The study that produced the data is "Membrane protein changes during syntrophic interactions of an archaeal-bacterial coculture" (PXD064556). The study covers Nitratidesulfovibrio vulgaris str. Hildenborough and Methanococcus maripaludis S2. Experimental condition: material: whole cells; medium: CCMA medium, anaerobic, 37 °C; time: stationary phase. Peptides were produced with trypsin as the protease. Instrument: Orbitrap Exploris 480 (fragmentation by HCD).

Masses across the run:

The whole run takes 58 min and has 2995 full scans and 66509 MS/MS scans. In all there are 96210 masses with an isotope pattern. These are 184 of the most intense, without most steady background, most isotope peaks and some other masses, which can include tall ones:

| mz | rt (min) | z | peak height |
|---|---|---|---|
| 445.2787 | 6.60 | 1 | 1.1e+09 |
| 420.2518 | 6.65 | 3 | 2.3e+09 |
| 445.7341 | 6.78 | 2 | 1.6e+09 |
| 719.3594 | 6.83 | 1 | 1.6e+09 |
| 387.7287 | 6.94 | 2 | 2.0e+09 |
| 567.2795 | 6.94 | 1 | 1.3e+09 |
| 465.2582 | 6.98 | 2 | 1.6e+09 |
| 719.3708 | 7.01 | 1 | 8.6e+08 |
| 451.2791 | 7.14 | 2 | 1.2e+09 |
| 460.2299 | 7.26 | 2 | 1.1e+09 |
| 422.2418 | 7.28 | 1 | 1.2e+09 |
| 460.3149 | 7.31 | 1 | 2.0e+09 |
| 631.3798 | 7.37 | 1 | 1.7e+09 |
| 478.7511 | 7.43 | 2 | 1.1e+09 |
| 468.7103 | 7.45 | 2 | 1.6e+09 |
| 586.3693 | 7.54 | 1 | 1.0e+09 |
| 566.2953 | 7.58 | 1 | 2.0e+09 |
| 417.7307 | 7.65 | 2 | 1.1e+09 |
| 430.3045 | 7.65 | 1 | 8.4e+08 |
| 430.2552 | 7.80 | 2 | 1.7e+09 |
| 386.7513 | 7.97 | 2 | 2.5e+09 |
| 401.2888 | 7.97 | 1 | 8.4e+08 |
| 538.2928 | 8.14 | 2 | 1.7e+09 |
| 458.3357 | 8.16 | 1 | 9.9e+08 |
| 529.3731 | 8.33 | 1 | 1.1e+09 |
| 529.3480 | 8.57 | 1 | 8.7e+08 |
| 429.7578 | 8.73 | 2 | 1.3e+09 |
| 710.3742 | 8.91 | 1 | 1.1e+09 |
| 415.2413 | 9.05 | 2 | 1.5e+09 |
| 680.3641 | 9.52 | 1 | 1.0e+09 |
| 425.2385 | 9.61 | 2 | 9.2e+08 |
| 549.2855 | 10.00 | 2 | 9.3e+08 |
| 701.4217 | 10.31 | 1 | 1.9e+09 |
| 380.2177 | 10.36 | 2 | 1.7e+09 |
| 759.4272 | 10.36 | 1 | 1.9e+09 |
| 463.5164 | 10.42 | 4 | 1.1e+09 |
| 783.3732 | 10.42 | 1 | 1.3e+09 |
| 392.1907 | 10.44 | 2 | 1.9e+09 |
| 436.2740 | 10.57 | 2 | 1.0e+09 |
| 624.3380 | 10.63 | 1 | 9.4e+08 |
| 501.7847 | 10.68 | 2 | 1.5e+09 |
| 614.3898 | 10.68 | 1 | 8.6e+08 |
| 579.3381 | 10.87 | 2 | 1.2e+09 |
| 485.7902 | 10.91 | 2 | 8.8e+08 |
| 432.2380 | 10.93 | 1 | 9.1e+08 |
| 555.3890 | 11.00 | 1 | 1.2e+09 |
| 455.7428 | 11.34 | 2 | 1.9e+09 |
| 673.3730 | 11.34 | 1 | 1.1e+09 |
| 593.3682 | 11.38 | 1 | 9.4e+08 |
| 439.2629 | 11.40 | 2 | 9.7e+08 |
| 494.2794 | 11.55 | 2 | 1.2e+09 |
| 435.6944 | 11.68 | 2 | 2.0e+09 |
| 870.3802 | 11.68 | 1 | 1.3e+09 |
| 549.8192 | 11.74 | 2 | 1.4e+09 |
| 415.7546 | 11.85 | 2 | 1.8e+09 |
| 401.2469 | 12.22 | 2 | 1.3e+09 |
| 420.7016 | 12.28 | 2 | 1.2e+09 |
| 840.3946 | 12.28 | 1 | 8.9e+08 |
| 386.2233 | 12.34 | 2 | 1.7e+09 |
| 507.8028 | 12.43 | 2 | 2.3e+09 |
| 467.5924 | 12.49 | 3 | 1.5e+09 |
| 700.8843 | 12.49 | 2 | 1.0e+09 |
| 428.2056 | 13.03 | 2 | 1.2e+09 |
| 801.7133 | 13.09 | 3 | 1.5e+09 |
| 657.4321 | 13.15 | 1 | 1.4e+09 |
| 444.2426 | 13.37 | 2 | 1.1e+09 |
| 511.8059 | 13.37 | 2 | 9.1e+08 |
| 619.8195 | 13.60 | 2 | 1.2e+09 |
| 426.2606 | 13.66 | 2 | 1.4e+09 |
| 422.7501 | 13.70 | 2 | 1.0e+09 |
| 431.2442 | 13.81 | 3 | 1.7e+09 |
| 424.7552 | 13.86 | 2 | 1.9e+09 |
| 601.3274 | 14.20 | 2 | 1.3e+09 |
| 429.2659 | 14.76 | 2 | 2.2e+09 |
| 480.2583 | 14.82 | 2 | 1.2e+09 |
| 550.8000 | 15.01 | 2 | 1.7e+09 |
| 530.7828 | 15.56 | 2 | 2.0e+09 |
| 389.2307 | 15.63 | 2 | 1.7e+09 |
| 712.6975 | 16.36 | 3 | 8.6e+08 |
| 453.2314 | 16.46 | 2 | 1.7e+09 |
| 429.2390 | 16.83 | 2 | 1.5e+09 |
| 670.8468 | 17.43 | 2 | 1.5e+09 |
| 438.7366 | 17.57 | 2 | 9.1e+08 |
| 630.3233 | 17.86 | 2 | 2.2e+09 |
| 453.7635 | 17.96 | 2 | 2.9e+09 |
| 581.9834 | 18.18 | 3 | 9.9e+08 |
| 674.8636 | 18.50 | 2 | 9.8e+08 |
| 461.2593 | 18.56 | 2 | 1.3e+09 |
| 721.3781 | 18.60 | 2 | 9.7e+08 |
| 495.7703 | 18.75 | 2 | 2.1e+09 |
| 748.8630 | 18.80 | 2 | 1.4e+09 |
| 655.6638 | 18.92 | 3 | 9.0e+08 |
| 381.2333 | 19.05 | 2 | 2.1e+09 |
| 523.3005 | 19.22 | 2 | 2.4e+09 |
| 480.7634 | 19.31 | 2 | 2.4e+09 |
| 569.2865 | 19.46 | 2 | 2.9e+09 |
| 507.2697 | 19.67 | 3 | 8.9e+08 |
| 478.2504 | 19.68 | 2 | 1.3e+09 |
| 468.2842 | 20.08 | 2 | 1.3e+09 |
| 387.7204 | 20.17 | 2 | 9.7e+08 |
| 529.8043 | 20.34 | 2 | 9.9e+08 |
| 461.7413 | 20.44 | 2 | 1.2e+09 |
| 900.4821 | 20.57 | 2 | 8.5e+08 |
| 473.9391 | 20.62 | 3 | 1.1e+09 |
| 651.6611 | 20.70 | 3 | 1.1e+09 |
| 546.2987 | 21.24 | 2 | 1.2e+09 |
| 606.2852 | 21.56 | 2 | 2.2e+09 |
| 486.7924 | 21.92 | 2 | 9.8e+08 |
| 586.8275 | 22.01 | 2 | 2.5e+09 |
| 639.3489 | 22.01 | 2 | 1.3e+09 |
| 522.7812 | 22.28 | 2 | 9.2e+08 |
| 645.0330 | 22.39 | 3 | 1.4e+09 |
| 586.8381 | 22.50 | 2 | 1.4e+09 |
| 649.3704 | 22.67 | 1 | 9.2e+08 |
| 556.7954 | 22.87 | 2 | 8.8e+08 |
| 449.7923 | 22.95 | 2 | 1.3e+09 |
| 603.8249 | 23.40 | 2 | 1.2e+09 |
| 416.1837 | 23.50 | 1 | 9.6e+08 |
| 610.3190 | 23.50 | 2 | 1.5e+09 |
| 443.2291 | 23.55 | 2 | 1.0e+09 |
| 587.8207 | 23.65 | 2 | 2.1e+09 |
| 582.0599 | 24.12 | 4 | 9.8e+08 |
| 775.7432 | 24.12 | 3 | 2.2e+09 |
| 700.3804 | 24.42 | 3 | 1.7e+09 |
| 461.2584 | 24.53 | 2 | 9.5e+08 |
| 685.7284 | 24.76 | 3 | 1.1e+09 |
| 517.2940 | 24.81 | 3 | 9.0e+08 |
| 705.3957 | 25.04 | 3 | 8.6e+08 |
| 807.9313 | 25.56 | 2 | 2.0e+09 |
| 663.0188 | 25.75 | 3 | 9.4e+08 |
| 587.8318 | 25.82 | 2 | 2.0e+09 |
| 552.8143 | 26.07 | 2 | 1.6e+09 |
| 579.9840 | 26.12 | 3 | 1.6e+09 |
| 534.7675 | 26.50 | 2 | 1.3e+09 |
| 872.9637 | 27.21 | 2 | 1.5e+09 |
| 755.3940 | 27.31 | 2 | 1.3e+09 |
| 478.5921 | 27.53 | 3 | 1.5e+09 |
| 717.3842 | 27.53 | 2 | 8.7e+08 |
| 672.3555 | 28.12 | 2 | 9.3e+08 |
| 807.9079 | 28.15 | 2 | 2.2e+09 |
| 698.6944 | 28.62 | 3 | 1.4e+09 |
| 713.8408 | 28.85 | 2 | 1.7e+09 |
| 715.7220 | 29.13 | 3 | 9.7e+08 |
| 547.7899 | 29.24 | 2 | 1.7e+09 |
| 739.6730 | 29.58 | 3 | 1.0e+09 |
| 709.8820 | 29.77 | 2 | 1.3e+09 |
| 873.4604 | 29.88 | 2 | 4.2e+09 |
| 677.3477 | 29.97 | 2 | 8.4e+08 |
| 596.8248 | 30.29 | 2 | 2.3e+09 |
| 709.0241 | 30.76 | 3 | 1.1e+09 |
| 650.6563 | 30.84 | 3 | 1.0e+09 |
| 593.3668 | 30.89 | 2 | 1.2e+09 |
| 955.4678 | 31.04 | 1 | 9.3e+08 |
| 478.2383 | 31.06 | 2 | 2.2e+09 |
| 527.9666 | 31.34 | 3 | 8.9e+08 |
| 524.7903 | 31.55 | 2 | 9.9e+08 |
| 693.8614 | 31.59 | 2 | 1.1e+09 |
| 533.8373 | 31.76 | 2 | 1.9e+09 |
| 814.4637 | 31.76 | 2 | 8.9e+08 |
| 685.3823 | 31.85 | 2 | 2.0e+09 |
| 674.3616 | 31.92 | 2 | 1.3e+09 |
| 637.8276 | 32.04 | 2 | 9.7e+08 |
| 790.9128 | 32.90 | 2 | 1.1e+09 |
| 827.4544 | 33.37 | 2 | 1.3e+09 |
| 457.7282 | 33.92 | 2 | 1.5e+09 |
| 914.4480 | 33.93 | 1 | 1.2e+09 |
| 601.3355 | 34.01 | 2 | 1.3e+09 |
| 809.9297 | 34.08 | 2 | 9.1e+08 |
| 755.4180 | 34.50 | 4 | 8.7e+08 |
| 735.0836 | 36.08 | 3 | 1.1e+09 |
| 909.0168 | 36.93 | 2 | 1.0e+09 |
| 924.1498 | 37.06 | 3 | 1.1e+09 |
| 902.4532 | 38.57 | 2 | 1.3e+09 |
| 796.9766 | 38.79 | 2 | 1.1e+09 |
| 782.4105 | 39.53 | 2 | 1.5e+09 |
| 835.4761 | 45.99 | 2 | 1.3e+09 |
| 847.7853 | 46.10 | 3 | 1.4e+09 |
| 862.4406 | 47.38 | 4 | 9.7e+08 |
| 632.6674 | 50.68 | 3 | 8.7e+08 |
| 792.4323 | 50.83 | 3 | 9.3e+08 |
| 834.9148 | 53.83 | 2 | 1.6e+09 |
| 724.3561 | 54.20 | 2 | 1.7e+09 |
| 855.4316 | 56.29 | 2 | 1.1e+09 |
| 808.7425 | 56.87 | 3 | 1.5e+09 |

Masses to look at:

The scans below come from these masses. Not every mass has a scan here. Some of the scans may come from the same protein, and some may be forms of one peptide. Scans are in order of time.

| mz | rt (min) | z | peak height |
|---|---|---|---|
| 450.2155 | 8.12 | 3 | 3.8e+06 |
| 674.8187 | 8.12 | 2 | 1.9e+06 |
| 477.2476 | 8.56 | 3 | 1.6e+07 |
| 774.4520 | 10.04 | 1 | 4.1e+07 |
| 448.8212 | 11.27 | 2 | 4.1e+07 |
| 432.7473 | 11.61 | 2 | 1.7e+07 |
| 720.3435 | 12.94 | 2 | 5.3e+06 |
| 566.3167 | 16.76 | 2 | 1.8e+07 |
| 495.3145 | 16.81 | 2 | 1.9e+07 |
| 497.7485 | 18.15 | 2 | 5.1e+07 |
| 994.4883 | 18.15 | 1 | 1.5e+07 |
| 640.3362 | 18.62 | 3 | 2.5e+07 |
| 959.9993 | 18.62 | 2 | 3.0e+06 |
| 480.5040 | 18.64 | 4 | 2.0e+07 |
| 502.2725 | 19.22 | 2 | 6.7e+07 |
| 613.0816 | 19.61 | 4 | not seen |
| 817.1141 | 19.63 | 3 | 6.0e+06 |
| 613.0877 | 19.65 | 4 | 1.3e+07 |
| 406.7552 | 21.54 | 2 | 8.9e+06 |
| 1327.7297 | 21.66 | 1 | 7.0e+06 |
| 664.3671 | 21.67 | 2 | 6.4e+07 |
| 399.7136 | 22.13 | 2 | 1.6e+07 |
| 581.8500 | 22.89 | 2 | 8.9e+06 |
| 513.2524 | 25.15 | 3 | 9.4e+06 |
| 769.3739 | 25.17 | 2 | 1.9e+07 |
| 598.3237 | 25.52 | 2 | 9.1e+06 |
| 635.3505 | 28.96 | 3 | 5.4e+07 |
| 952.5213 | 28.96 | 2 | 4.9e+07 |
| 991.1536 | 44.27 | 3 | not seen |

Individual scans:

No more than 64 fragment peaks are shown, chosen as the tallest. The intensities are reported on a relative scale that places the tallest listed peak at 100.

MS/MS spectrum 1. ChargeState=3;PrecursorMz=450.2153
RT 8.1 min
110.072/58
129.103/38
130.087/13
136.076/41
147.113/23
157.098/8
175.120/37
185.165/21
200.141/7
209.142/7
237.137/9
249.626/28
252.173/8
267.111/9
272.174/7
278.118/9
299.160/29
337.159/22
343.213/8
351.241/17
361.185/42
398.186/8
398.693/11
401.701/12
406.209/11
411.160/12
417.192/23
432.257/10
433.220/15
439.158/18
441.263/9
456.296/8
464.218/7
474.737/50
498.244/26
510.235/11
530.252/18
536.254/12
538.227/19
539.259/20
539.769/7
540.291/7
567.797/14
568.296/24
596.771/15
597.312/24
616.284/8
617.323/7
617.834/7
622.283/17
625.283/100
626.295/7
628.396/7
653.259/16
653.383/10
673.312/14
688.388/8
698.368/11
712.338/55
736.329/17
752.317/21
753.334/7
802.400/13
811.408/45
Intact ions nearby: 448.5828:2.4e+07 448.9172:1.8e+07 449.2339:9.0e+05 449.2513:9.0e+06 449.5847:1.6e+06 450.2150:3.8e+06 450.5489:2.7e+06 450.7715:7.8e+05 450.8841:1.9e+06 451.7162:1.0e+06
Fragment matches: 175.120 -> y_1, 361.185 -> y_3, 498.244 -> y_4, 249.626 -> y_4(2+), 597.312 -> y_5, 299.160 -> y_5(2+), 712.338 -> y_6, 811.408 -> y_7, 406.209 -> y_7(2+), 474.737 -> y_8(2+), 539.259 -> y_9(2+), 596.771 -> y_10(2+), 398.186 -> y_10(3+), 625.283 -> y_11(2+), 157.098 -> b_2, 538.227 -> b_5, 752.317 -> b_7, 530.252 -> y_9-H2O(2+), 616.284 -> y_11-H2O(2+), 417.192 -> b_8-H2O(2+), 129.103 -> a_2, 510.235 -> a_5, 209.142 -> int. HV-CO, 237.137 -> int. HV, 267.111 -> int. EH, 439.158 -> int. GDEH, 110.072 -> immonium H
Shortlist:
* VGDEHVDVHGER (confidence 99%)
Protein: Mercuric reductase, putative (DVU_1037, Q72D92, Nitratidesulfovibrio vulgaris)

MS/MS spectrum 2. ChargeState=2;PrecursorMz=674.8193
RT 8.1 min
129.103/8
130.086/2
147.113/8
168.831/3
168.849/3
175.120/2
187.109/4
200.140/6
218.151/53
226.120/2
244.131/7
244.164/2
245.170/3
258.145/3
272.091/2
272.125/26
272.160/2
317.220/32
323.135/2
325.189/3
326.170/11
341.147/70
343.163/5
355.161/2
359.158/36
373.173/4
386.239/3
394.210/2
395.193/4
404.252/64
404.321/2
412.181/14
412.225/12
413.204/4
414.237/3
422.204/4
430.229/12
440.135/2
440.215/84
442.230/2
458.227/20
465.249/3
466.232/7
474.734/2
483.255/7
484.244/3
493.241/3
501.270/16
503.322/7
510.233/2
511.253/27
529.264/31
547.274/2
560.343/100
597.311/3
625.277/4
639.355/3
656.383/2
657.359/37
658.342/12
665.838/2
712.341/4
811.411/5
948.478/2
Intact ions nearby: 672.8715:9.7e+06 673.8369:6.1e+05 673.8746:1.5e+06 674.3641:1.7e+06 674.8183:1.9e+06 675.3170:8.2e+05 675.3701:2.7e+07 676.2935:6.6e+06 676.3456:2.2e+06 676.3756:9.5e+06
The same neutral mass as scan 1, at another charge and at about the same time. Recurring here: scan 1's y_1, y_5, y_6, y_7, y_8(2+) and y_11(2+).
Fragment matches: 175.120 -> y_1, 597.311 -> y_5, 712.341 -> y_6, 811.411 -> y_7, 948.478 -> y_8, 474.734 -> y_8(2+), 625.277 -> y_11(2+), 272.125 -> b_3, 466.232 -> y_8-NH3(2+), 129.103 -> a_2, 244.131 -> a_3
Shortlist:
* VGDEHVDVHGER (confidence 90%)
Protein: Mercuric reductase, putative (DVU_1037, Q72D92, Nitratidesulfovibrio vulgaris)

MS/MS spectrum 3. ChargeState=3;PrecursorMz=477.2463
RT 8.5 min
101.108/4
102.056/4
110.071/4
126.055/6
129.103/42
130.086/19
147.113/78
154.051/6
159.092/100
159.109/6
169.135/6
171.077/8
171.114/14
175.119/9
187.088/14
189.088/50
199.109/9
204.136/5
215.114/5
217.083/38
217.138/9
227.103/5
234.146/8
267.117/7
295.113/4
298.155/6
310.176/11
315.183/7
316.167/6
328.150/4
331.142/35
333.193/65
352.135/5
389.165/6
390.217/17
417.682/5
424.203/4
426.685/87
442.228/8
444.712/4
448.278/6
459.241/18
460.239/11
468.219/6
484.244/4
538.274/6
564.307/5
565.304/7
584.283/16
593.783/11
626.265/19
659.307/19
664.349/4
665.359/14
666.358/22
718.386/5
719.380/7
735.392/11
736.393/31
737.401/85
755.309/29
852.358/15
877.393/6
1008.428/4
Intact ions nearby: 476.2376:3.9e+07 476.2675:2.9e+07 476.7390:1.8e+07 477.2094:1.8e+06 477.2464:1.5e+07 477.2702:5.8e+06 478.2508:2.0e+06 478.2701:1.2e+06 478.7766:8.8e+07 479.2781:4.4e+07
Fragment matches: none made
Shortlist: no confident match

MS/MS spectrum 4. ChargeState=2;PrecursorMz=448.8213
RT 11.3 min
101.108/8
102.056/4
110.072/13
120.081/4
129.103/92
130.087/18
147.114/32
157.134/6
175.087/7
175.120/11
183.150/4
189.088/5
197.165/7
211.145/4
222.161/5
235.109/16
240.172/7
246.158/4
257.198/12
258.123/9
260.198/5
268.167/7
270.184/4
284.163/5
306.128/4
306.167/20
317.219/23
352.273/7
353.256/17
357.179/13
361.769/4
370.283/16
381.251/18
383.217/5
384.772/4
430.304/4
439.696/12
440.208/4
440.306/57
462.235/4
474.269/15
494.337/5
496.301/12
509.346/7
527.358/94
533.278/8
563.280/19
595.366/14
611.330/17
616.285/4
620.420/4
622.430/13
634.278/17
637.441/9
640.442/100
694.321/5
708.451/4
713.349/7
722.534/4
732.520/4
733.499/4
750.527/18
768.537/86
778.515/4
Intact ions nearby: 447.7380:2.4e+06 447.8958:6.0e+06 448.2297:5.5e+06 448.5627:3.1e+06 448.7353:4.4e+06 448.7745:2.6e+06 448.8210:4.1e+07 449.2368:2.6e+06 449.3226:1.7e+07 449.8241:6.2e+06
Fragment matches: 147.114 -> y_1, 260.198 -> y_2, 317.219 -> y_3, 430.304 -> y_4, 527.358 -> y_5, 640.442 -> y_6, 768.537 -> y_7, 384.772 -> y_7(2+), 257.198 -> b_2, 370.283 -> b_3, 637.441 -> b_6, 750.527 -> b_7, 129.103 -> y_1-H2O, 130.087 -> y_1-NH3, 240.172 -> b_2-NH3, 352.273 -> b_3-H2O, 353.256 -> b_3-NH3, 620.420 -> b_6-NH3, 732.520 -> b_7-H2O, 733.499 -> b_7-NH3, 101.108 -> a_1, 722.534 -> a_7, 440.306 -> parent-NH3(2+), 183.150 -> int. LP-CO, 211.145 -> int. LP, 268.167 -> int. PIG, 381.251 -> int. LPIG
Shortlist:
* KKLPIGLK (confidence 99%)
Protein: Large ribosomal subunit protein uL5 (rpl5, Q6LXE0, Methanococcus maripaludis)
Probably co-isolated: TSIVIAHR (2+, m/z 448.77): 175.120 -> y_1, 189.088 -> b_2, 383.217 -> y_3, 496.301 -> y_4, 595.366 -> y_5, 708.451 -> y_6

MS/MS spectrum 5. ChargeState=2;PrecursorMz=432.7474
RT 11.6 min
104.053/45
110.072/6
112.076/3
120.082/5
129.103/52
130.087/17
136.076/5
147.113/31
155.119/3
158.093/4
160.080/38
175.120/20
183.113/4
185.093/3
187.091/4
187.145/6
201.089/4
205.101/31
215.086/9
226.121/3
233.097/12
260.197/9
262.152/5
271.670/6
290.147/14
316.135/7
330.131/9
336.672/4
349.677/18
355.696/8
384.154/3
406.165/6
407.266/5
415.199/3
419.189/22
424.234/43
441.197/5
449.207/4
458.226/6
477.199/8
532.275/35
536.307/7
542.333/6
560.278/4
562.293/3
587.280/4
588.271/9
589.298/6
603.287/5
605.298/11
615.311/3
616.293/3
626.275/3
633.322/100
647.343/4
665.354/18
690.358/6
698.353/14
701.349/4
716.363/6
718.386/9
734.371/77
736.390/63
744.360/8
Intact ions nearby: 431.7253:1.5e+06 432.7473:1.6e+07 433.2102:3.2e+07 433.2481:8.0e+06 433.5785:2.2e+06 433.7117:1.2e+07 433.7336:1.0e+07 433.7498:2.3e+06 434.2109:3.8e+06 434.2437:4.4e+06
Fragment matches: 147.113 -> y_1, 260.197 -> y_2, 407.266 -> y_3, 536.307 -> y_4, 665.354 -> y_5, 736.390 -> y_6, 458.226 -> b_4, 605.298 -> b_5, 718.386 -> b_6, 129.103 -> y_1-H2O, 130.087 -> y_1-NH3, 647.343 -> y_5-H2O, 183.113 -> b_2-NH3, 441.197 -> b_4-NH3, 587.280 -> b_5-H2O, 588.271 -> b_5-NH3, 701.349 -> b_6-NH3, 424.234 -> parent-NH3(2+), 330.131 -> int. AEE, 406.165 -> int. EEF, 477.199 -> int. AEEF, 120.082 -> immonium F
Shortlist:
* KAEEFLK (confidence 99%)
Protein: Large ribosomal subunit protein uL5 (rpl5, Q6LXE0, Methanococcus maripaludis)
Probably co-isolated: MTTLEDR (2+, m/z 433.21): 175.120 -> y_1, 233.097 -> b_2, 290.147 -> y_2, 419.189 -> y_3, 532.275 -> y_4, 633.322 -> y_5, 734.371 -> y_6

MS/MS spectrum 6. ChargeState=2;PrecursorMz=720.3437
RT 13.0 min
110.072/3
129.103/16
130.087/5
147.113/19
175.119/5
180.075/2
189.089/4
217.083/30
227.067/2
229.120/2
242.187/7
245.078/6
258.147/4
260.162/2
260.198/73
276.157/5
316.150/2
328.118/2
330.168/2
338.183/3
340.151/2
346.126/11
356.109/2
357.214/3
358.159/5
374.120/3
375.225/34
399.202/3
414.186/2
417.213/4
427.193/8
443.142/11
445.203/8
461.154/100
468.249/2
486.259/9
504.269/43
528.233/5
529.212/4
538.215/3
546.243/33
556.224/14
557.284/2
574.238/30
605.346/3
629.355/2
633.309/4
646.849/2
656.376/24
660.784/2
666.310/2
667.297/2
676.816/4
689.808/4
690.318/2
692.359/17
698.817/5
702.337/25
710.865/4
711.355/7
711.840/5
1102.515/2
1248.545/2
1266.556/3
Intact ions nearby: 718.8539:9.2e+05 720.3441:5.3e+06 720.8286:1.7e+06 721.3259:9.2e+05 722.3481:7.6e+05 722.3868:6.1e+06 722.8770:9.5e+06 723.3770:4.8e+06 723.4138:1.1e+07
Fragment matches: none made
Shortlist: none found

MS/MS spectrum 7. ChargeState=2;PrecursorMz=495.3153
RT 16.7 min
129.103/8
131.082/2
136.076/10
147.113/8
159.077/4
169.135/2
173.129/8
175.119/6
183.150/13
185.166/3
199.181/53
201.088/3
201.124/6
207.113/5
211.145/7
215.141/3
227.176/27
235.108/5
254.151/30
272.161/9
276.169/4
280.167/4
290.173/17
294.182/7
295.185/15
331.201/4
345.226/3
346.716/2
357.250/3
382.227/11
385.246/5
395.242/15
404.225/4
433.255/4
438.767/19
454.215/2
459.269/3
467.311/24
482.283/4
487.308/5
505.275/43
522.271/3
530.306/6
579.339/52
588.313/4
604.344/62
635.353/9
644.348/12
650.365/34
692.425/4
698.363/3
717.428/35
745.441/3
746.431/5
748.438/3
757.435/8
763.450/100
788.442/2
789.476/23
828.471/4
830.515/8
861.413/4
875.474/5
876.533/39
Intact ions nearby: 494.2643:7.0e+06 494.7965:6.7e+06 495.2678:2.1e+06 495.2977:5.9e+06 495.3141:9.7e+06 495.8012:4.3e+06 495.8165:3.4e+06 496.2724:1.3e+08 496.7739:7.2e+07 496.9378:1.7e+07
Fragment matches: 147.113 -> y_1, 331.201 -> y_3, 650.365 -> y_5, 763.450 -> y_6, 382.227 -> y_6(2+), 876.533 -> y_7, 438.767 -> y_7(2+), 227.176 -> b_2, 129.103 -> y_1-H2O, 745.441 -> y_6-H2O, 199.181 -> a_2, 433.255 -> int. LYR, 136.076 -> immonium Y
Shortlist:
* ILLYRPSK (confidence 99%)
Protein: Anti-sigma factor antagonist (DVU_1449, Q72C35, Nitratidesulfovibrio vulgaris)
Probably co-isolated: GTLLVTQTR (2+, m/z 494.80): 159.077 -> b_2, 175.119 -> y_1, 272.161 -> b_3, 276.169 -> y_2, 385.246 -> b_4, 404.225 -> y_3, 505.275 -> y_4, 604.344 -> y_5, 717.428 -> y_6, 830.515 -> y_7

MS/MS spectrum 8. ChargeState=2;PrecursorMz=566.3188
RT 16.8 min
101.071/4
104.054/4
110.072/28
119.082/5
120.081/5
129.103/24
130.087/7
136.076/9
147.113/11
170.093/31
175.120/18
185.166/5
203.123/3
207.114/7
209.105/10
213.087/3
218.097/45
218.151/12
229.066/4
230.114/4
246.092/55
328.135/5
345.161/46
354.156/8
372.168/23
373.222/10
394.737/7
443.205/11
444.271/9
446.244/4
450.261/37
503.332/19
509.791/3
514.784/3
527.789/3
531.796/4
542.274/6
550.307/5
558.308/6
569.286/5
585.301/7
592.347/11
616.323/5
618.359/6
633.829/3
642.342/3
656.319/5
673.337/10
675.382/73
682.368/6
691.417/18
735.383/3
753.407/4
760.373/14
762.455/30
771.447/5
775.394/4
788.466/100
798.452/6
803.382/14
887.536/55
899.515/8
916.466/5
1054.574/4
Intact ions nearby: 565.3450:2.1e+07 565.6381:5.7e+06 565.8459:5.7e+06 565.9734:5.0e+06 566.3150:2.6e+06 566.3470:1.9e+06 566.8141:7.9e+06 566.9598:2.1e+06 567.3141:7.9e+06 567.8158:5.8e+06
Fragment matches: 147.113 -> y_1, 691.417 -> y_6, 788.466 -> y_7, 394.737 -> y_7(2+), 230.114 -> b_2, 130.087 -> y_1-NH3, 771.447 -> y_7-NH3, 213.087 -> b_2-NH3, 101.071 -> a_1, 120.081 -> immonium F
Shortlist:
* QTNPAFGIRK (confidence 90%)
Protein: Large ribosomal subunit protein uL5 (rpl5, Q6LXE0, Methanococcus maripaludis)

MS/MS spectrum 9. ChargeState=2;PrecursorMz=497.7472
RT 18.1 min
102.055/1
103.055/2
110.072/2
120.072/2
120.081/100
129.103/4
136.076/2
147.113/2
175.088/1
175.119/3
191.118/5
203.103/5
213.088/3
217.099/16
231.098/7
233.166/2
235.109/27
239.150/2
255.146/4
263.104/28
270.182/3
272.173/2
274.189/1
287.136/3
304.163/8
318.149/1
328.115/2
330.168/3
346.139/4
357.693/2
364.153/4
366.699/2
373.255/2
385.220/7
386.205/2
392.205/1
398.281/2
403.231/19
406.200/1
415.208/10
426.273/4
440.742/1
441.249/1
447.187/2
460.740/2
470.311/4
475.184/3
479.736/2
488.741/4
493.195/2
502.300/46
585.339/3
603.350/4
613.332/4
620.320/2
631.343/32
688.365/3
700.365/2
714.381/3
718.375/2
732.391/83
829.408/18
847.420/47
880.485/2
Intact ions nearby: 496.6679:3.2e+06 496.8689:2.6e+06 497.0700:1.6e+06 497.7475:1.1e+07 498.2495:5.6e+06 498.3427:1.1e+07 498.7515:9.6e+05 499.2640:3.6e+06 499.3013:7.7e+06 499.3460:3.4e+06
Fragment matches: 304.163 -> y_2, 403.231 -> y_3, 502.300 -> y_4, 631.343 -> y_5, 732.391 -> y_6, 366.699 -> y_6(2+), 263.104 -> b_2, 364.153 -> b_3, 493.195 -> b_4, 287.136 -> y_2-NH3, 385.220 -> y_3-H2O, 386.205 -> y_3-NH3, 613.332 -> y_5-H2O, 714.381 -> y_6-H2O, 357.693 -> y_6-H2O(2+), 346.139 -> b_3-H2O, 475.184 -> b_4-H2O, 235.109 -> a_2, 488.741 -> parent-H2O(2+), 203.103 -> int. TE-CO, 213.088 -> int. TE-H2O, 231.098 -> int. TE, 330.168 -> int. TEV, 102.055 -> immonium E, 120.081 -> immonium F
Shortlist:
* FDTEVVRE (confidence 99%)
Protein: Large ribosomal subunit protein uL5 (rpl5, Q6LXE0, Methanococcus maripaludis)

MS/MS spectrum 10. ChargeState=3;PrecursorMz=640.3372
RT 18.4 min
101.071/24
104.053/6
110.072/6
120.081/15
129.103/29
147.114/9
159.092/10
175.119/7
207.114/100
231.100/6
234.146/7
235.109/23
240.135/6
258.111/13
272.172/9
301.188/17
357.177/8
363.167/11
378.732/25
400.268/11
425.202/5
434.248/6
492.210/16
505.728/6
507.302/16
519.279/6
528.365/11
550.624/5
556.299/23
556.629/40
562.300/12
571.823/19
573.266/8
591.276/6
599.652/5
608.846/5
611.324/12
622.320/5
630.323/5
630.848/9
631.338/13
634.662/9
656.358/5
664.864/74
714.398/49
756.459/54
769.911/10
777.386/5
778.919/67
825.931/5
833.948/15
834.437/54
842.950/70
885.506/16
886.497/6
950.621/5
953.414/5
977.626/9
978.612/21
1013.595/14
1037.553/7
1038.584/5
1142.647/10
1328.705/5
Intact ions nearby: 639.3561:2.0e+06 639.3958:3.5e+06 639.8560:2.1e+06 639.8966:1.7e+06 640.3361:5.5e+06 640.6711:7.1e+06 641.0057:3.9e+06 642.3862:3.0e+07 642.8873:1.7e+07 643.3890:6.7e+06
Fragment matches: 175.119 -> y_1, 272.172 -> y_2, 400.268 -> y_3, 528.365 -> y_4, 756.459 -> y_6, 378.732 -> y_6(2+), 885.506 -> y_7, 1013.595 -> y_8, 507.302 -> y_8(2+), 1142.647 -> y_9, 571.823 -> y_9(2+), 664.864 -> y_10(2+), 714.398 -> y_11(2+), 778.919 -> y_12(2+), 842.950 -> y_13(2+), 562.300 -> y_13(3+), 611.324 -> y_14(3+), 235.109 -> b_2, 363.167 -> b_3, 492.210 -> b_4, 591.276 -> b_5, 434.248 -> y_7-H2O(2+), 769.911 -> y_12-H2O(2+), 833.948 -> y_13-H2O(2+), 834.437 -> y_13-NH3(2+), 573.266 -> b_5-H2O, 207.114 -> a_2, 634.662 -> parent-NH3(3+), 258.111 -> int. QE, 357.177 -> int. QEV, 101.071 -> immonium Q, 104.053 -> immonium M, 120.081 -> immonium F, 159.092 -> immonium W
Shortlist:
* SFQEVWEKEPMKKPR (confidence 99%)
Protein: Large ribosomal subunit protein uL5 (rpl5, Q6LXE0, Methanococcus maripaludis)

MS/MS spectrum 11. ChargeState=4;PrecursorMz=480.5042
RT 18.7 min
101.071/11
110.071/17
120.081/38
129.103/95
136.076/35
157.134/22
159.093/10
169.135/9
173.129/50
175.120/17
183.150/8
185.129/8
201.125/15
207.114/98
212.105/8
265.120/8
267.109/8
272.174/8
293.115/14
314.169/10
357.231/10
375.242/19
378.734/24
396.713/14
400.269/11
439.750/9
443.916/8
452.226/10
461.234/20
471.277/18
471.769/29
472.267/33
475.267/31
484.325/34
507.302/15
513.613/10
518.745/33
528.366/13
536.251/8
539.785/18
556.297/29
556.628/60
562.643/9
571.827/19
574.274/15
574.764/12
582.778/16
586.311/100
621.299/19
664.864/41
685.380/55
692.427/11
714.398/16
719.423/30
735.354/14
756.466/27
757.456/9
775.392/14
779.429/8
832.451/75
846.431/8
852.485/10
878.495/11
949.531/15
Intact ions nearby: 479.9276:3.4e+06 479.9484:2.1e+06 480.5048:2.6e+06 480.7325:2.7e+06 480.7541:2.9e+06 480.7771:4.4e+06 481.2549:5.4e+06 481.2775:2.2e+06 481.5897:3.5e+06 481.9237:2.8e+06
Same neutral mass as scan 10, in a different charge state and at about the same time. Shared peaks include scan 10's y_3, y_4, y_6, y_6(2+), y_8(2+), y_9(2+), y_10(2+) and y_11(2+).
Fragment matches: 175.120 -> y_1, 272.174 -> y_2, 400.269 -> y_3, 528.366 -> y_4, 756.466 -> y_6, 378.734 -> y_6(2+), 507.302 -> y_8(2+), 571.827 -> y_9(2+), 664.864 -> y_10(2+), 714.398 -> y_11(2+), 207.114 -> a_2, 101.071 -> immonium Q, 120.081 -> immonium F, 159.093 -> immonium W
Shortlist:
* SFQEVWEKEPMKKPR (confidence 99%)
Protein: Large ribosomal subunit protein uL5 (rpl5, Q6LXE0, Methanococcus maripaludis)
Probably co-isolated: SLYEADAAHPIVR (3+, m/z 481.25): 201.125 -> b_2, 484.325 -> y_4, 692.427 -> y_6, 878.495 -> y_8, 949.531 -> y_9

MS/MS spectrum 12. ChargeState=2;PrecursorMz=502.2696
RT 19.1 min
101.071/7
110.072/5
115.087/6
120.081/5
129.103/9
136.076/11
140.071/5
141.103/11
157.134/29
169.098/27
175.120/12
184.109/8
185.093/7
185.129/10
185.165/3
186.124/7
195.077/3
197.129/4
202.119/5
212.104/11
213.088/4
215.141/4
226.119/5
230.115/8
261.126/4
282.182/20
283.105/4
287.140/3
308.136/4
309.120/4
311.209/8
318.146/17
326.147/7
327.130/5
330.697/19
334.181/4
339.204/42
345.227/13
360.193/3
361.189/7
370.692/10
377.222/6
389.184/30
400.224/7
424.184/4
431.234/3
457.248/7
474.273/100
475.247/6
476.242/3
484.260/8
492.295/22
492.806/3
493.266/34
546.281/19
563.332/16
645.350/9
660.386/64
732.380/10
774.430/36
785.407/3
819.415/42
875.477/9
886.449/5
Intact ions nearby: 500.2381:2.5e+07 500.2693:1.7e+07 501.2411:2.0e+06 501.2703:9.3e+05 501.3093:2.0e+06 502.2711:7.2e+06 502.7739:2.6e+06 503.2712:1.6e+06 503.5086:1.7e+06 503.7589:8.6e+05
Against scan 8, the neutral mass is about 128.10 Da lighter. The peaks in common include scan 8's b_2. Moved by the same mass, divided by the ion's charge: that scan's y_6 to 563.332 (y_5 here), y_7(2+) to 330.697 (y_6(2+) here).
Fragment matches: 175.120 -> y_1, 345.227 -> y_3, 492.295 -> y_4, 563.332 -> y_5, 660.386 -> y_6, 330.697 -> y_6(2+), 774.430 -> y_7, 875.477 -> y_8, 230.115 -> b_2, 212.104 -> b_2-H2O, 213.088 -> b_2-NH3, 326.147 -> b_3-H2O, 327.130 -> b_3-NH3, 424.184 -> b_4-NH3, 101.071 -> a_1, 202.119 -> a_2, 493.266 -> parent-H2O(2+), 120.081 -> immonium F
Shortlist:
* QTNPAFGIR (confidence 90%)
Protein: Large ribosomal subunit protein uL5 (rpl5, Q6LXE0, Methanococcus maripaludis)

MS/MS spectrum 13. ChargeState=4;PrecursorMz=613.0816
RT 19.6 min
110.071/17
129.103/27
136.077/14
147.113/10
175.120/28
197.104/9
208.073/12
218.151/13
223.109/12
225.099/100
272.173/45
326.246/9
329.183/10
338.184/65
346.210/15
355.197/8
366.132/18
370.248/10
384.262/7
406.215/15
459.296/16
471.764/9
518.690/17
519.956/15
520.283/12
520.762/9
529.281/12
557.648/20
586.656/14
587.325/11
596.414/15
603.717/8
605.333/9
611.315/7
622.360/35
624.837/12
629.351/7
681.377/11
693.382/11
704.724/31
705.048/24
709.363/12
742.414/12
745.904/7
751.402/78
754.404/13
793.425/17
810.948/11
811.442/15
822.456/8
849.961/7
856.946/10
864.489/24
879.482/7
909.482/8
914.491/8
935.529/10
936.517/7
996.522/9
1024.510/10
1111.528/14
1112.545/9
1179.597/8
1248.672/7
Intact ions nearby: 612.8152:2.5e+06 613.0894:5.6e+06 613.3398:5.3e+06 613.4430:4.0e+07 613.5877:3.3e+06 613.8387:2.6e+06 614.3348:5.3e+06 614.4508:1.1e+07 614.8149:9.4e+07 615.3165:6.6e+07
Fragment matches: 147.113 -> y_1, 218.151 -> y_2, 346.210 -> y_3, 459.296 -> y_4, 622.360 -> y_5, 751.402 -> y_6, 864.489 -> y_7, 935.529 -> y_8, 1179.597 -> y_10, 754.404 -> y_13(2+), 810.948 -> y_14(2+), 879.482 -> y_15(2+), 586.656 -> y_15(3+), 629.351 -> y_16(3+), 704.724 -> y_18(3+), 742.414 -> y_19(3+), 225.099 -> b_2, 338.184 -> b_3, 471.764 -> b_8(2+), 693.382 -> b_12(2+), 793.425 -> b_14(2+), 529.281 -> b_14(3+), 849.961 -> b_15(2+), 914.491 -> b_16(2+), 129.103 -> y_1-H2O, 329.183 -> y_3-NH3, 605.333 -> y_5-NH3, 745.904 -> y_13-NH3(2+), 406.215 -> b_7-H2O(2+), 197.104 -> a_2, 355.197 -> int. PEK, 110.071 -> immonium H, 136.077 -> immonium Y, 811.442 -> y_14(2+) 13C
Shortlist:
* SHIPEKHLVTKDEAIEYIQAK (confidence 90%)
Protein: Large ribosomal subunit protein uL5 (rpl5, Q6LXE0, Methanococcus maripaludis)

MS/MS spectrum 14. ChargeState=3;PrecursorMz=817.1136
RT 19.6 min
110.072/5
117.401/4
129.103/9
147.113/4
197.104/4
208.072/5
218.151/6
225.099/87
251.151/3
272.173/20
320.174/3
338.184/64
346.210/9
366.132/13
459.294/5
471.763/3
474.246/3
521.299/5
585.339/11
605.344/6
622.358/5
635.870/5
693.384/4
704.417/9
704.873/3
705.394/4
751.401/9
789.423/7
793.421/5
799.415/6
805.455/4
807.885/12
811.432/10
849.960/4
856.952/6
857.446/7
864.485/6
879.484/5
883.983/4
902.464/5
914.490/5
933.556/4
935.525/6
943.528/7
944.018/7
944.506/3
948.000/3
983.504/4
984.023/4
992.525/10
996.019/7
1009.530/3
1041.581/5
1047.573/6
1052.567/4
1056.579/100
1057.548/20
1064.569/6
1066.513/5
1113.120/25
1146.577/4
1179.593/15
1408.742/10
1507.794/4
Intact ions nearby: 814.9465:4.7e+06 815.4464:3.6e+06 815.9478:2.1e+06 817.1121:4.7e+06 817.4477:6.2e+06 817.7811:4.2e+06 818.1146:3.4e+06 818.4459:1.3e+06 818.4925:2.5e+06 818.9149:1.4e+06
Same neutral mass as scan 13, at another charge and at about the same time. The peaks in common include that scan's y_3, y_4, y_5, y_6, y_7, y_8, y_10 and y_15(2+).
Fragment matches: 147.113 -> y_1, 218.151 -> y_2, 346.210 -> y_3, 459.294 -> y_4, 622.358 -> y_5, 751.401 -> y_6, 864.485 -> y_7, 935.525 -> y_8, 1064.569 -> y_9, 1179.593 -> y_10, 1408.742 -> y_12, 704.873 -> y_12(2+), 1507.794 -> y_13, 879.484 -> y_15(2+), 943.528 -> y_16(2+), 1056.579 -> y_18(2+), 1113.120 -> y_19(2+), 225.099 -> b_2, 338.184 -> b_3, 471.763 -> b_8(2+), 1041.581 -> b_9, 521.299 -> b_9(2+), 635.870 -> b_11(2+), 693.384 -> b_12(2+), 793.421 -> b_14(2+), 849.960 -> b_15(2+), 914.490 -> b_16(2+), 996.019 -> b_17(2+), 1052.567 -> b_18(2+), 129.103 -> y_1-H2O, 1047.573 -> y_18-H2O(2+), 320.174 -> b_3-H2O, 197.104 -> a_2, 811.432 -> parent-NH3(3+), 251.151 -> int. HI, 605.344 -> int. PEKHL, 704.417 -> int. PEKHLV, 110.072 -> immonium H
Shortlist:
* SHIPEKHLVTKDEAIEYIQAK (confidence 99%)
Protein: Large ribosomal subunit protein uL5 (rpl5, Q6LXE0, Methanococcus maripaludis)

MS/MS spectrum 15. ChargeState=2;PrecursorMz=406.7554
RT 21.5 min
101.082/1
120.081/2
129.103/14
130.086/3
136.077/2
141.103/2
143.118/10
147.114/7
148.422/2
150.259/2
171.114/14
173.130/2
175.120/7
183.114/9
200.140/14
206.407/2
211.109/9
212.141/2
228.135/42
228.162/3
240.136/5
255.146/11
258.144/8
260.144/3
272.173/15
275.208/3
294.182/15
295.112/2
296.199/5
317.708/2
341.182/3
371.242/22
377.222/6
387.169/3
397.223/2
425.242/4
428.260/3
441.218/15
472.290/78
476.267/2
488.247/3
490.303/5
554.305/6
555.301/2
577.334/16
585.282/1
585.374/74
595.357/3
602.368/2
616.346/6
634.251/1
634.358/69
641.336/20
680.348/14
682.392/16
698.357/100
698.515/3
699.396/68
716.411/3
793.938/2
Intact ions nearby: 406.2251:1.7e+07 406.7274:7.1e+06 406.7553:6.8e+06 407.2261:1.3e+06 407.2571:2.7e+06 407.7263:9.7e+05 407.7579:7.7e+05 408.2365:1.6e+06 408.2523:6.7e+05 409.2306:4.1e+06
Fragment matches: 175.120 -> y_1, 272.173 -> y_2, 371.242 -> y_3, 472.290 -> y_4, 585.374 -> y_5, 228.135 -> b_2, 255.146 -> y_2-NH3, 682.392 -> y_6-NH3, 211.109 -> b_2-NH3, 425.242 -> b_4-NH3, 200.140 -> a_2
Shortlist:
* INITVPR (confidence 99%)
Protein: HicB-like antitoxin of toxin-antitoxin system domain-containing protein (DVU_0224, Q72FI9, Nitratidesulfovibrio vulgaris)
Probably co-isolated: IGSLM[Oxidation]FK (2+, m/z 406.23): 147.114 -> y_1, 171.114 -> b_2, 258.144 -> b_3, 294.182 -> y_2, 441.218 -> y_3, 554.305 -> y_4, 641.336 -> y_5, 698.357 -> y_6

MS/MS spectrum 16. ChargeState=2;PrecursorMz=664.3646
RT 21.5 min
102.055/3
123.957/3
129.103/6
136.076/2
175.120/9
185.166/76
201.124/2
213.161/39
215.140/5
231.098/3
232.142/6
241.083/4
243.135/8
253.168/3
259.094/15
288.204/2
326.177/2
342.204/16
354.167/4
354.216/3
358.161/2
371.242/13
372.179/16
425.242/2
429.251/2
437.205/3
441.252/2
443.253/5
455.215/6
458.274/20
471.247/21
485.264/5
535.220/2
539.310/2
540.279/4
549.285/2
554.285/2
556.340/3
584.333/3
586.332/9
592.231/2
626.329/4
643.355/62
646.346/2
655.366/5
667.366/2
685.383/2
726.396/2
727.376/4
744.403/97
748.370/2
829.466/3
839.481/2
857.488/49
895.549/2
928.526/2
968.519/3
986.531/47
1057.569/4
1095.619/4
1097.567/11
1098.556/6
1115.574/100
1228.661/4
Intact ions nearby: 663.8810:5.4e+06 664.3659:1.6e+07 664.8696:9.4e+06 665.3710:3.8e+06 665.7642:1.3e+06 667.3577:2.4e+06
Fragment matches: 175.120 -> y_1, 371.242 -> y_3, 458.274 -> y_4, 586.332 -> y_5, 643.355 -> y_6, 744.403 -> y_7, 857.488 -> y_8, 429.251 -> y_8(2+), 986.531 -> y_9, 1115.574 -> y_10, 1228.661 -> y_11, 213.161 -> b_2, 342.204 -> b_3, 471.247 -> b_4, 584.333 -> b_5, 685.383 -> b_6, 354.216 -> y_3-NH3, 441.252 -> y_4-NH3, 626.329 -> y_6-NH3, 726.396 -> y_7-H2O, 727.376 -> y_7-NH3, 839.481 -> y_8-H2O, 968.519 -> y_9-H2O, 1097.567 -> y_10-H2O, 1098.556 -> y_10-NH3, 549.285 -> y_10-H2O(2+), 667.366 -> b_6-H2O, 185.166 -> a_2, 443.253 -> a_4, 556.340 -> a_5, 655.366 -> parent-H2O(2+), 215.140 -> int. LT, 231.098 -> int. EE-CO, 241.083 -> int. EE-H2O, 243.135 -> int. IE, 259.094 -> int. EE, 354.167 -> int. IEE-H2O, 372.179 -> int. IEE, 485.264 -> int. IEEL, 102.055 -> immonium E
Shortlist:
* VIEELTGQSPVR (confidence 90%)
Protein: Large ribosomal subunit protein uL5 (rpl5, Q6LXE0, Methanococcus maripaludis)

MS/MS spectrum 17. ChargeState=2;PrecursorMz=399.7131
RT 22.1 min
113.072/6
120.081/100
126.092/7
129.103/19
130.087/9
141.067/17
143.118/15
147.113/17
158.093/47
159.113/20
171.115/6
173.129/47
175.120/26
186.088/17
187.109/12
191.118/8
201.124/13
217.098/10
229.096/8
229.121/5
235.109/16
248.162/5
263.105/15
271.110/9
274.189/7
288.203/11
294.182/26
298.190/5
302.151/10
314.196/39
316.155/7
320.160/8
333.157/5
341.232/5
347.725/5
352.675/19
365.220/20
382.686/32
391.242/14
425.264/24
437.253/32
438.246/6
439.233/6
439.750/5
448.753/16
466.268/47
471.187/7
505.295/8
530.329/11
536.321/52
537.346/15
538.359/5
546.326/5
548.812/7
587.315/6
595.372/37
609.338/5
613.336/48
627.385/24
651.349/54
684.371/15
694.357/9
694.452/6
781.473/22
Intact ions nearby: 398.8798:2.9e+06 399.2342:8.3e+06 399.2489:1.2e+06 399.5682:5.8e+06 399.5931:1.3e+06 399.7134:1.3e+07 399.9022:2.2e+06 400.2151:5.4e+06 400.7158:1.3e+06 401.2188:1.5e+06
Fragment matches: 147.113 -> y_1, 294.182 -> y_2, 365.220 -> y_3, 466.268 -> y_4, 613.336 -> y_5, 684.371 -> y_6, 186.088 -> b_2, 333.157 -> b_3, 129.103 -> y_1-H2O, 130.087 -> y_1-NH3, 158.093 -> a_2, 302.151 -> int. AFT-H2O, 320.160 -> int. AFT, 120.081 -> immonium F
Shortlist:
* NAFTAFK (confidence 99%)
Protein: Large ribosomal subunit protein uL5 (rpl5, Q6LXE0, Methanococcus maripaludis)

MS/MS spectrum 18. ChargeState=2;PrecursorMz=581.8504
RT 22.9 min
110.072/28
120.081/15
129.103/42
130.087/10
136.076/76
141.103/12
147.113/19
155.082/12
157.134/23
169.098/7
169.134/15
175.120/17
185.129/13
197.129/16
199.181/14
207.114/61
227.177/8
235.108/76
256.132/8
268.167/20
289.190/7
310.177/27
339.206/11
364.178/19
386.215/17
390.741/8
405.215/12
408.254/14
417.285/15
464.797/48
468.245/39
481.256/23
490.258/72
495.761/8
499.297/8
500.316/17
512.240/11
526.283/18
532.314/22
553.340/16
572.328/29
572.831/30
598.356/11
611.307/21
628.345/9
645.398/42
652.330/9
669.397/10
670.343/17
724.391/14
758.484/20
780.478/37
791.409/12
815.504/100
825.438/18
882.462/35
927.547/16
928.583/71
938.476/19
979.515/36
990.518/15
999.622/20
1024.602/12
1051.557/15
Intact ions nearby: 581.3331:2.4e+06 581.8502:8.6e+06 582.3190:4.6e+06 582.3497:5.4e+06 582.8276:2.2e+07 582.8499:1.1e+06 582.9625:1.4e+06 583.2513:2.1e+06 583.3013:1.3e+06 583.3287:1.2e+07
Fragment matches: 147.113 -> y_1, 289.190 -> y_3, 417.285 -> y_4, 532.314 -> y_5, 645.398 -> y_6, 758.484 -> y_7, 815.504 -> y_8, 408.254 -> y_8(2+), 928.583 -> y_9, 464.797 -> y_9(2+), 999.622 -> y_10, 500.316 -> y_10(2+), 235.108 -> b_2, 405.215 -> b_4, 129.103 -> y_1-H2O, 130.087 -> y_1-NH3, 927.547 -> b_9-H2O, 207.114 -> a_2, 157.134 -> int. AL-CO, 185.129 -> int. AL, 136.076 -> immonium Y
Shortlist:
* YALGLIDKAAK (confidence 99%)
Protein: HicB-like antitoxin of toxin-antitoxin system domain-containing protein (DVU_0224, Q72FI9, Nitratidesulfovibrio vulgaris)
Probably co-isolated: ILFYTGVSHK (2+, m/z 582.83): 227.177 -> b_2, 628.345 -> y_6, 791.409 -> y_7, 938.476 -> y_8, 1051.557 -> y_9

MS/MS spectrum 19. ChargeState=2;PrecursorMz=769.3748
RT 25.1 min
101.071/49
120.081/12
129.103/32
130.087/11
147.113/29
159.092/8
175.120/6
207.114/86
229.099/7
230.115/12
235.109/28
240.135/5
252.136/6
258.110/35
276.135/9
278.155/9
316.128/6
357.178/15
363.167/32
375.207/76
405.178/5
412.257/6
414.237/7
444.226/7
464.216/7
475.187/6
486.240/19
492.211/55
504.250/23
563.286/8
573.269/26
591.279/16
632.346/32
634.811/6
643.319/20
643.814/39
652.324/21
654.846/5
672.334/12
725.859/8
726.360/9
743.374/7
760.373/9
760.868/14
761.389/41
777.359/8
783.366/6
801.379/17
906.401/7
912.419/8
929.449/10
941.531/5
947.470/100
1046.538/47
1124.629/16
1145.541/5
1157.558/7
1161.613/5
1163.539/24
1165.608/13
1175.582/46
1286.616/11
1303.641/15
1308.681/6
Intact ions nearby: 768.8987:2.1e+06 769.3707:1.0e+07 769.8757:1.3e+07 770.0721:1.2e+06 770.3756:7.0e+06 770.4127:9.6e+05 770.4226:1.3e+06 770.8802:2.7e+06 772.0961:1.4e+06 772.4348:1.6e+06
Against scan 10, this peptide measures about 381.25 Da lighter. Shared peaks include scan 10's b_2, b_3, b_4 and b_5. Shifted by that mass: scan 10's y_4 to 147.113 (y_1 here), y_6 to 375.207 (y_3 here), y_7 to 504.250 (y_4 here), y_8 to 632.346 (y_5 here), y_9 to 761.389 (y_6 here).
Fragment matches: 147.113 -> y_1, 278.155 -> y_2, 375.207 -> y_3, 504.250 -> y_4, 632.346 -> y_5, 761.389 -> y_6, 947.470 -> y_7, 1046.538 -> y_8, 1175.582 -> y_9, 1303.641 -> y_10, 652.324 -> y_10(2+), 725.859 -> y_11(2+), 235.109 -> b_2, 363.167 -> b_3, 492.211 -> b_4, 591.279 -> b_5, 777.359 -> b_6, 906.401 -> b_7, 1163.539 -> b_9, 129.103 -> y_1-H2O, 130.087 -> y_1-NH3, 486.240 -> y_4-H2O, 743.374 -> y_6-H2O, 1286.616 -> y_10-NH3, 643.319 -> y_10-H2O(2+), 643.814 -> y_10-NH3(2+), 475.187 -> b_4-NH3, 573.269 -> b_5-H2O, 1145.541 -> b_9-H2O, 207.114 -> a_2, 464.216 -> a_4, 563.286 -> a_5, 760.373 -> parent-H2O(2+), 760.868 -> parent-NH3(2+), 229.099 -> int. PM, 230.115 -> int. QE-CO, 258.110 -> int. QE, 276.135 -> int. FQ, 316.128 -> int. WE, 357.178 -> int. QEV, 405.178 -> int. FQE, 444.226 -> int. WEK, 101.071 -> immonium Q, 120.081 -> immonium F, 159.092 -> immonium W, 726.360 -> y_11(2+) 13C
Shortlist:
* SFQEVWEKEPMK (confidence 99%)
Protein: Large ribosomal subunit protein uL5 (rpl5, Q6LXE0, Methanococcus maripaludis)

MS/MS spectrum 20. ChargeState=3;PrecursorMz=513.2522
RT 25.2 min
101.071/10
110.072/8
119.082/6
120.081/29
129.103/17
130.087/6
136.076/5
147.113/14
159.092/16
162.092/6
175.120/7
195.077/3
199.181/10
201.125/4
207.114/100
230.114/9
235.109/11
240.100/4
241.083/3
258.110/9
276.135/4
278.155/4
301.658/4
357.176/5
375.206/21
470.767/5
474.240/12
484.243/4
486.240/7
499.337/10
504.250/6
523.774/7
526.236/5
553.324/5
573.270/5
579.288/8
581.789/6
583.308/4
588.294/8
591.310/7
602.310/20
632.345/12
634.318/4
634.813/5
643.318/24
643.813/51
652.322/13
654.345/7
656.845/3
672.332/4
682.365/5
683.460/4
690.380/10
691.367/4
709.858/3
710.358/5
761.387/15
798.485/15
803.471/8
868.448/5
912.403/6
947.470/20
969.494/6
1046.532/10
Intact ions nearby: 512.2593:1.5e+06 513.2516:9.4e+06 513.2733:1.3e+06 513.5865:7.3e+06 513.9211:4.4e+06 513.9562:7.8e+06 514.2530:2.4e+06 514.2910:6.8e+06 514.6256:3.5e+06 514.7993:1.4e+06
The same neutral mass as scan 19, at another charge and at about the same time. Shared peaks include that scan's y_2, y_3, y_4, y_5, y_6, y_7, y_8 and y_10(2+).
Fragment matches: 147.113 -> y_1, 278.155 -> y_2, 375.206 -> y_3, 504.250 -> y_4, 632.345 -> y_5, 761.387 -> y_6, 947.470 -> y_7, 474.240 -> y_7(2+), 1046.532 -> y_8, 523.774 -> y_8(2+), 588.294 -> y_9(2+), 652.322 -> y_10(2+), 484.243 -> y_11(3+), 235.109 -> b_2, 129.103 -> y_1-H2O, 130.087 -> y_1-NH3, 486.240 -> y_4-H2O, 579.288 -> y_9-H2O(2+), 643.318 -> y_10-H2O(2+), 643.813 -> y_10-NH3(2+), 573.270 -> b_5-H2O, 207.114 -> a_2, 230.114 -> int. QE-CO, 240.100 -> int. QE-H2O, 258.110 -> int. QE, 276.135 -> int. FQ, 357.176 -> int. QEV, 101.071 -> immonium Q, 120.081 -> immonium F, 159.092 -> immonium W
Shortlist:
* SFQEVWEKEPMK (confidence 99%)
Protein: Large ribosomal subunit protein uL5 (rpl5, Q6LXE0, Methanococcus maripaludis)

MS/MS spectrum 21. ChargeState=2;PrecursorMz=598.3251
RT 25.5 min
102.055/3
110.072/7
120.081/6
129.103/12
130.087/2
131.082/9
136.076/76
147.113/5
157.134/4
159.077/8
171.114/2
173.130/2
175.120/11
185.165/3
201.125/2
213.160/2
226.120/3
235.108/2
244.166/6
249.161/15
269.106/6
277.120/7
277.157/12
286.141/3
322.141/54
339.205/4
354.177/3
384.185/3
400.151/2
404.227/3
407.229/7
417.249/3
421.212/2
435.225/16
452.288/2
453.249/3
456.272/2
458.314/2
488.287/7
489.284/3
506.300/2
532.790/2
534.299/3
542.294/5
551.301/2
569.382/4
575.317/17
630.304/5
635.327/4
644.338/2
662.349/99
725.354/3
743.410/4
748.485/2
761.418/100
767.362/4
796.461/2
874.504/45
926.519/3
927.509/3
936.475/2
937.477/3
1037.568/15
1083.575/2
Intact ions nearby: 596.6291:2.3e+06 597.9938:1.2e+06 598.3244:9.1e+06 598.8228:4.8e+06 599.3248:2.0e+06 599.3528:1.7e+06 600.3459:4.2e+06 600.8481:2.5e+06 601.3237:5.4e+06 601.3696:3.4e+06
Fragment matches: 175.120 -> y_1, 417.249 -> y_3, 488.287 -> y_4, 575.317 -> y_5, 662.349 -> y_6, 761.418 -> y_7, 874.504 -> y_8, 1037.568 -> y_9, 159.077 -> b_2, 322.141 -> b_3, 435.225 -> b_4, 534.299 -> b_5, 644.338 -> y_6-H2O, 743.410 -> y_7-H2O, 131.082 -> a_2, 407.229 -> a_4, 506.300 -> a_5, 185.165 -> int. LV-CO, 213.160 -> int. LV, 235.108 -> int. AY, 249.161 -> int. YL-CO, 277.157 -> int. YL, 102.055 -> immonium E, 136.076 -> immonium Y
Shortlist:
* SAYLVSSALER (confidence 99%)
Protein: HicB-like antitoxin of toxin-antitoxin system domain-containing protein (DVU_0224, Q72FI9, Nitratidesulfovibrio vulgaris)

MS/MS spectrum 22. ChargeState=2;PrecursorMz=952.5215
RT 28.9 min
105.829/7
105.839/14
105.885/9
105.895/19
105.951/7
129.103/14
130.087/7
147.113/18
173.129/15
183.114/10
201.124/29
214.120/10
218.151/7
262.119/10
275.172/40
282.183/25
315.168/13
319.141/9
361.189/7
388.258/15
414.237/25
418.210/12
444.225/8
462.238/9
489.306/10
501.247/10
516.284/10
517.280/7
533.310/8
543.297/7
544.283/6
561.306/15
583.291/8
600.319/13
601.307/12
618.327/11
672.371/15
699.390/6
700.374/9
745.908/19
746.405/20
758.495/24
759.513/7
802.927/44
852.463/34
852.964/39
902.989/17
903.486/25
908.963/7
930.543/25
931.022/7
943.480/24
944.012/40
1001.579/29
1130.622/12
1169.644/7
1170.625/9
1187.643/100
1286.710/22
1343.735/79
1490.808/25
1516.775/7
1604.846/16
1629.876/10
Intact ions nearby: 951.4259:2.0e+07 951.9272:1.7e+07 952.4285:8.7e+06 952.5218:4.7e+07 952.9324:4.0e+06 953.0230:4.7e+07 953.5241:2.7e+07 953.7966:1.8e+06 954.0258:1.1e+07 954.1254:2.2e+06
Fragment matches: 147.113 -> y_1, 218.151 -> y_2, 275.172 -> y_3, 388.258 -> y_4, 489.306 -> y_5, 758.495 -> y_7, 930.543 -> y_9, 1001.579 -> y_10, 1130.622 -> y_11, 1187.643 -> y_12, 1286.710 -> y_13, 1343.735 -> y_14, 672.371 -> y_14(2+), 1490.808 -> y_15, 745.908 -> y_15(2+), 1604.846 -> y_16, 802.927 -> y_16(2+), 852.463 -> y_17(2+), 902.989 -> y_18(2+), 201.124 -> b_2, 414.237 -> b_4, 561.306 -> b_5, 618.327 -> b_6, 1516.775 -> b_15, 1629.876 -> b_16, 129.103 -> y_1-H2O, 130.087 -> y_1-NH3, 1169.644 -> y_12-H2O, 1170.625 -> y_12-NH3, 183.114 -> b_2-H2O, 282.183 -> b_3-H2O, 543.297 -> b_5-H2O, 544.283 -> b_5-NH3, 600.319 -> b_6-H2O, 601.307 -> b_6-NH3, 699.390 -> b_7-H2O, 700.374 -> b_7-NH3, 173.129 -> a_2, 533.310 -> a_5, 944.012 -> parent-NH3(2+), 214.120 -> int. VN, 262.119 -> int. NF, 315.168 -> int. TVN, 319.141 -> int. NFG, 361.189 -> int. VNF, 418.210 -> int. VNFG, 462.238 -> int. TVNF, 746.405 -> y_15(2+) 13C, 852.964 -> y_17(2+) 13C, 903.486 -> y_18(2+) 13C
Shortlist:
* VTVNFGVGEAGDRLTIGAK (confidence 99%)
Protein: Large ribosomal subunit protein uL5 (rpl5, Q6LXE0, Methanococcus maripaludis)

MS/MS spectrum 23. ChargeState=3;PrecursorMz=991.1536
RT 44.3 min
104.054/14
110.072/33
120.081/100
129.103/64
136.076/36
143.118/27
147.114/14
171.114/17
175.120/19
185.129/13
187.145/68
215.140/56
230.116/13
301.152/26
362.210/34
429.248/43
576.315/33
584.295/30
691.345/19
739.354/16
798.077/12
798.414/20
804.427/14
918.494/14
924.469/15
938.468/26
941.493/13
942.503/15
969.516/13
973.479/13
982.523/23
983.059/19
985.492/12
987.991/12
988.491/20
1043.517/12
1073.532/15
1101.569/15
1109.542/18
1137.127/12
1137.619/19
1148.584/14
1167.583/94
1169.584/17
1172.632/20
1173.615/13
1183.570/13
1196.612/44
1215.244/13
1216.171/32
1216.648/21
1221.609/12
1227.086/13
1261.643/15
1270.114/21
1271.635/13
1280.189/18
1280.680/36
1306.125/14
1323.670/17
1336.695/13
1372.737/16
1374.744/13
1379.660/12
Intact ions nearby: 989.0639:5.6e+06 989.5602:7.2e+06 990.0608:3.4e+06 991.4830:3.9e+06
Fragment matches: 147.114 -> y_1, 429.248 -> y_4, 576.315 -> y_5, 691.345 -> y_6, 804.427 -> y_7, 941.493 -> y_8, 1167.583 -> y_10, 584.295 -> y_10(2+), 1323.670 -> y_12, 938.468 -> y_17(2+), 987.991 -> y_18(2+), 1109.542 -> y_20(2+), 1270.114 -> y_23(2+), 215.140 -> b_2, 362.210 -> b_3, 129.103 -> y_1-H2O, 924.469 -> y_8-NH3, 1043.517 -> y_19-NH3(2+), 187.145 -> a_2, 985.492 -> parent-NH3(3+), 110.072 -> immonium H, 120.081 -> immonium F, 942.503 -> y_8 13C, 988.491 -> y_18(2+) 13C
Shortlist:
* TLFASSFDQVGNFSFGVPEHIDFPGQK (confidence 99%)
Protein: Large ribosomal subunit protein uL5 (rpl5, Q6LXE0, Methanococcus maripaludis)

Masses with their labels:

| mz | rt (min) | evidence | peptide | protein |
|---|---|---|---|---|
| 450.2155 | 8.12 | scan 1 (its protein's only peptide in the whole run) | VGDEHVDVHGER | Mercuric reductase, putative (Q72D92) (rests on one peptide) |
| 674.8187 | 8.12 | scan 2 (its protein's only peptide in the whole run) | VGDEHVDVHGER | Mercuric reductase, putative (Q72D92) (rests on one peptide) |
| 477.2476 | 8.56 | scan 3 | unassigned | - |
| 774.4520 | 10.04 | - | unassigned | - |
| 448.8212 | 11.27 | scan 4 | KKLPIGLK | rpl5 |
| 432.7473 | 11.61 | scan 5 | KAEEFLK | rpl5 |
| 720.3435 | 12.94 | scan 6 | unassigned | - |
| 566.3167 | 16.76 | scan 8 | QTNPAFGIRK | rpl5 |
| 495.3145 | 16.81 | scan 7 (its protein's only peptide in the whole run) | ILLYRPSK | Anti-sigma factor antagonist (Q72C35) (rests on one peptide) |
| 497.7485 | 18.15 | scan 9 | FDTEVVRE | rpl5 |
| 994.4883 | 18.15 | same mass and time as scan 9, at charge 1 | FDTEVVRE | rpl5 |
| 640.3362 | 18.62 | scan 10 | SFQEVWEKEPMKKPR | rpl5 |
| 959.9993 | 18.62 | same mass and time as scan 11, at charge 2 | SFQEVWEKEPMKKPR | rpl5 |
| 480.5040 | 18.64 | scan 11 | SFQEVWEKEPMKKPR | rpl5 |
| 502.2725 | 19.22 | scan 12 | QTNPAFGIR | rpl5 |
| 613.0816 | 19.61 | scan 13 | SHIPEKHLVTKDEAIEYIQAK | rpl5 |
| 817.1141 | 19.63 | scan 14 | SHIPEKHLVTKDEAIEYIQAK | rpl5 |
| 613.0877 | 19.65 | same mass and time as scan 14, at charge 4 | SHIPEKHLVTKDEAIEYIQAK | rpl5 |
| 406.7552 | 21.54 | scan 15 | INITVPR | HicB-like antitoxin of toxin-antitoxin system domain-containing protein (Q72FI9) |
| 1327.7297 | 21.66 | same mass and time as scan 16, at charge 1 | VIEELTGQSPVR | rpl5 |
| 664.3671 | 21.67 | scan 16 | VIEELTGQSPVR | rpl5 |
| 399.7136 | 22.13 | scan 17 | NAFTAFK | rpl5 |
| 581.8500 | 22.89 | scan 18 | YALGLIDKAAK | HicB-like antitoxin of toxin-antitoxin system domain-containing protein (Q72FI9) |
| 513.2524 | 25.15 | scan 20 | SFQEVWEKEPMK | rpl5 |
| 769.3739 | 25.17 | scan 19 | SFQEVWEKEPMK | rpl5 |
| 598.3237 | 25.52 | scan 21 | SAYLVSSALER | HicB-like antitoxin of toxin-antitoxin system domain-containing protein (Q72FI9) |
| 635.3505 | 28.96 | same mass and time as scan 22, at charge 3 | VTVNFGVGEAGDRLTIGAK | rpl5 |
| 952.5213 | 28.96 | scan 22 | VTVNFGVGEAGDRLTIGAK | rpl5 |
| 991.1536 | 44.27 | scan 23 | TLFASSFDQVGNFSFGVPEHIDFPGQK | rpl5 |

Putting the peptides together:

- Scans 4, 5, 8, 9, 10, 11, 12, 13, 14, 16, 17, 19, 20, 22 and 23: 12 peptides of Large ribosomal subunit protein uL5 (rpl5, Q6LXE0, Methanococcus maripaludis). These scans cover residues 2-16, 20-50, 55-71, 78-91, 96-122 and 153-181 of its 181 residues.
- Scans 15, 18 and 21: 3 peptides of HicB-like antitoxin of toxin-antitoxin system domain-containing protein (DVU_0224, Q72FI9, Nitratidesulfovibrio vulgaris). These scans cover residues 92-109 and 116-126 of its 131 residues.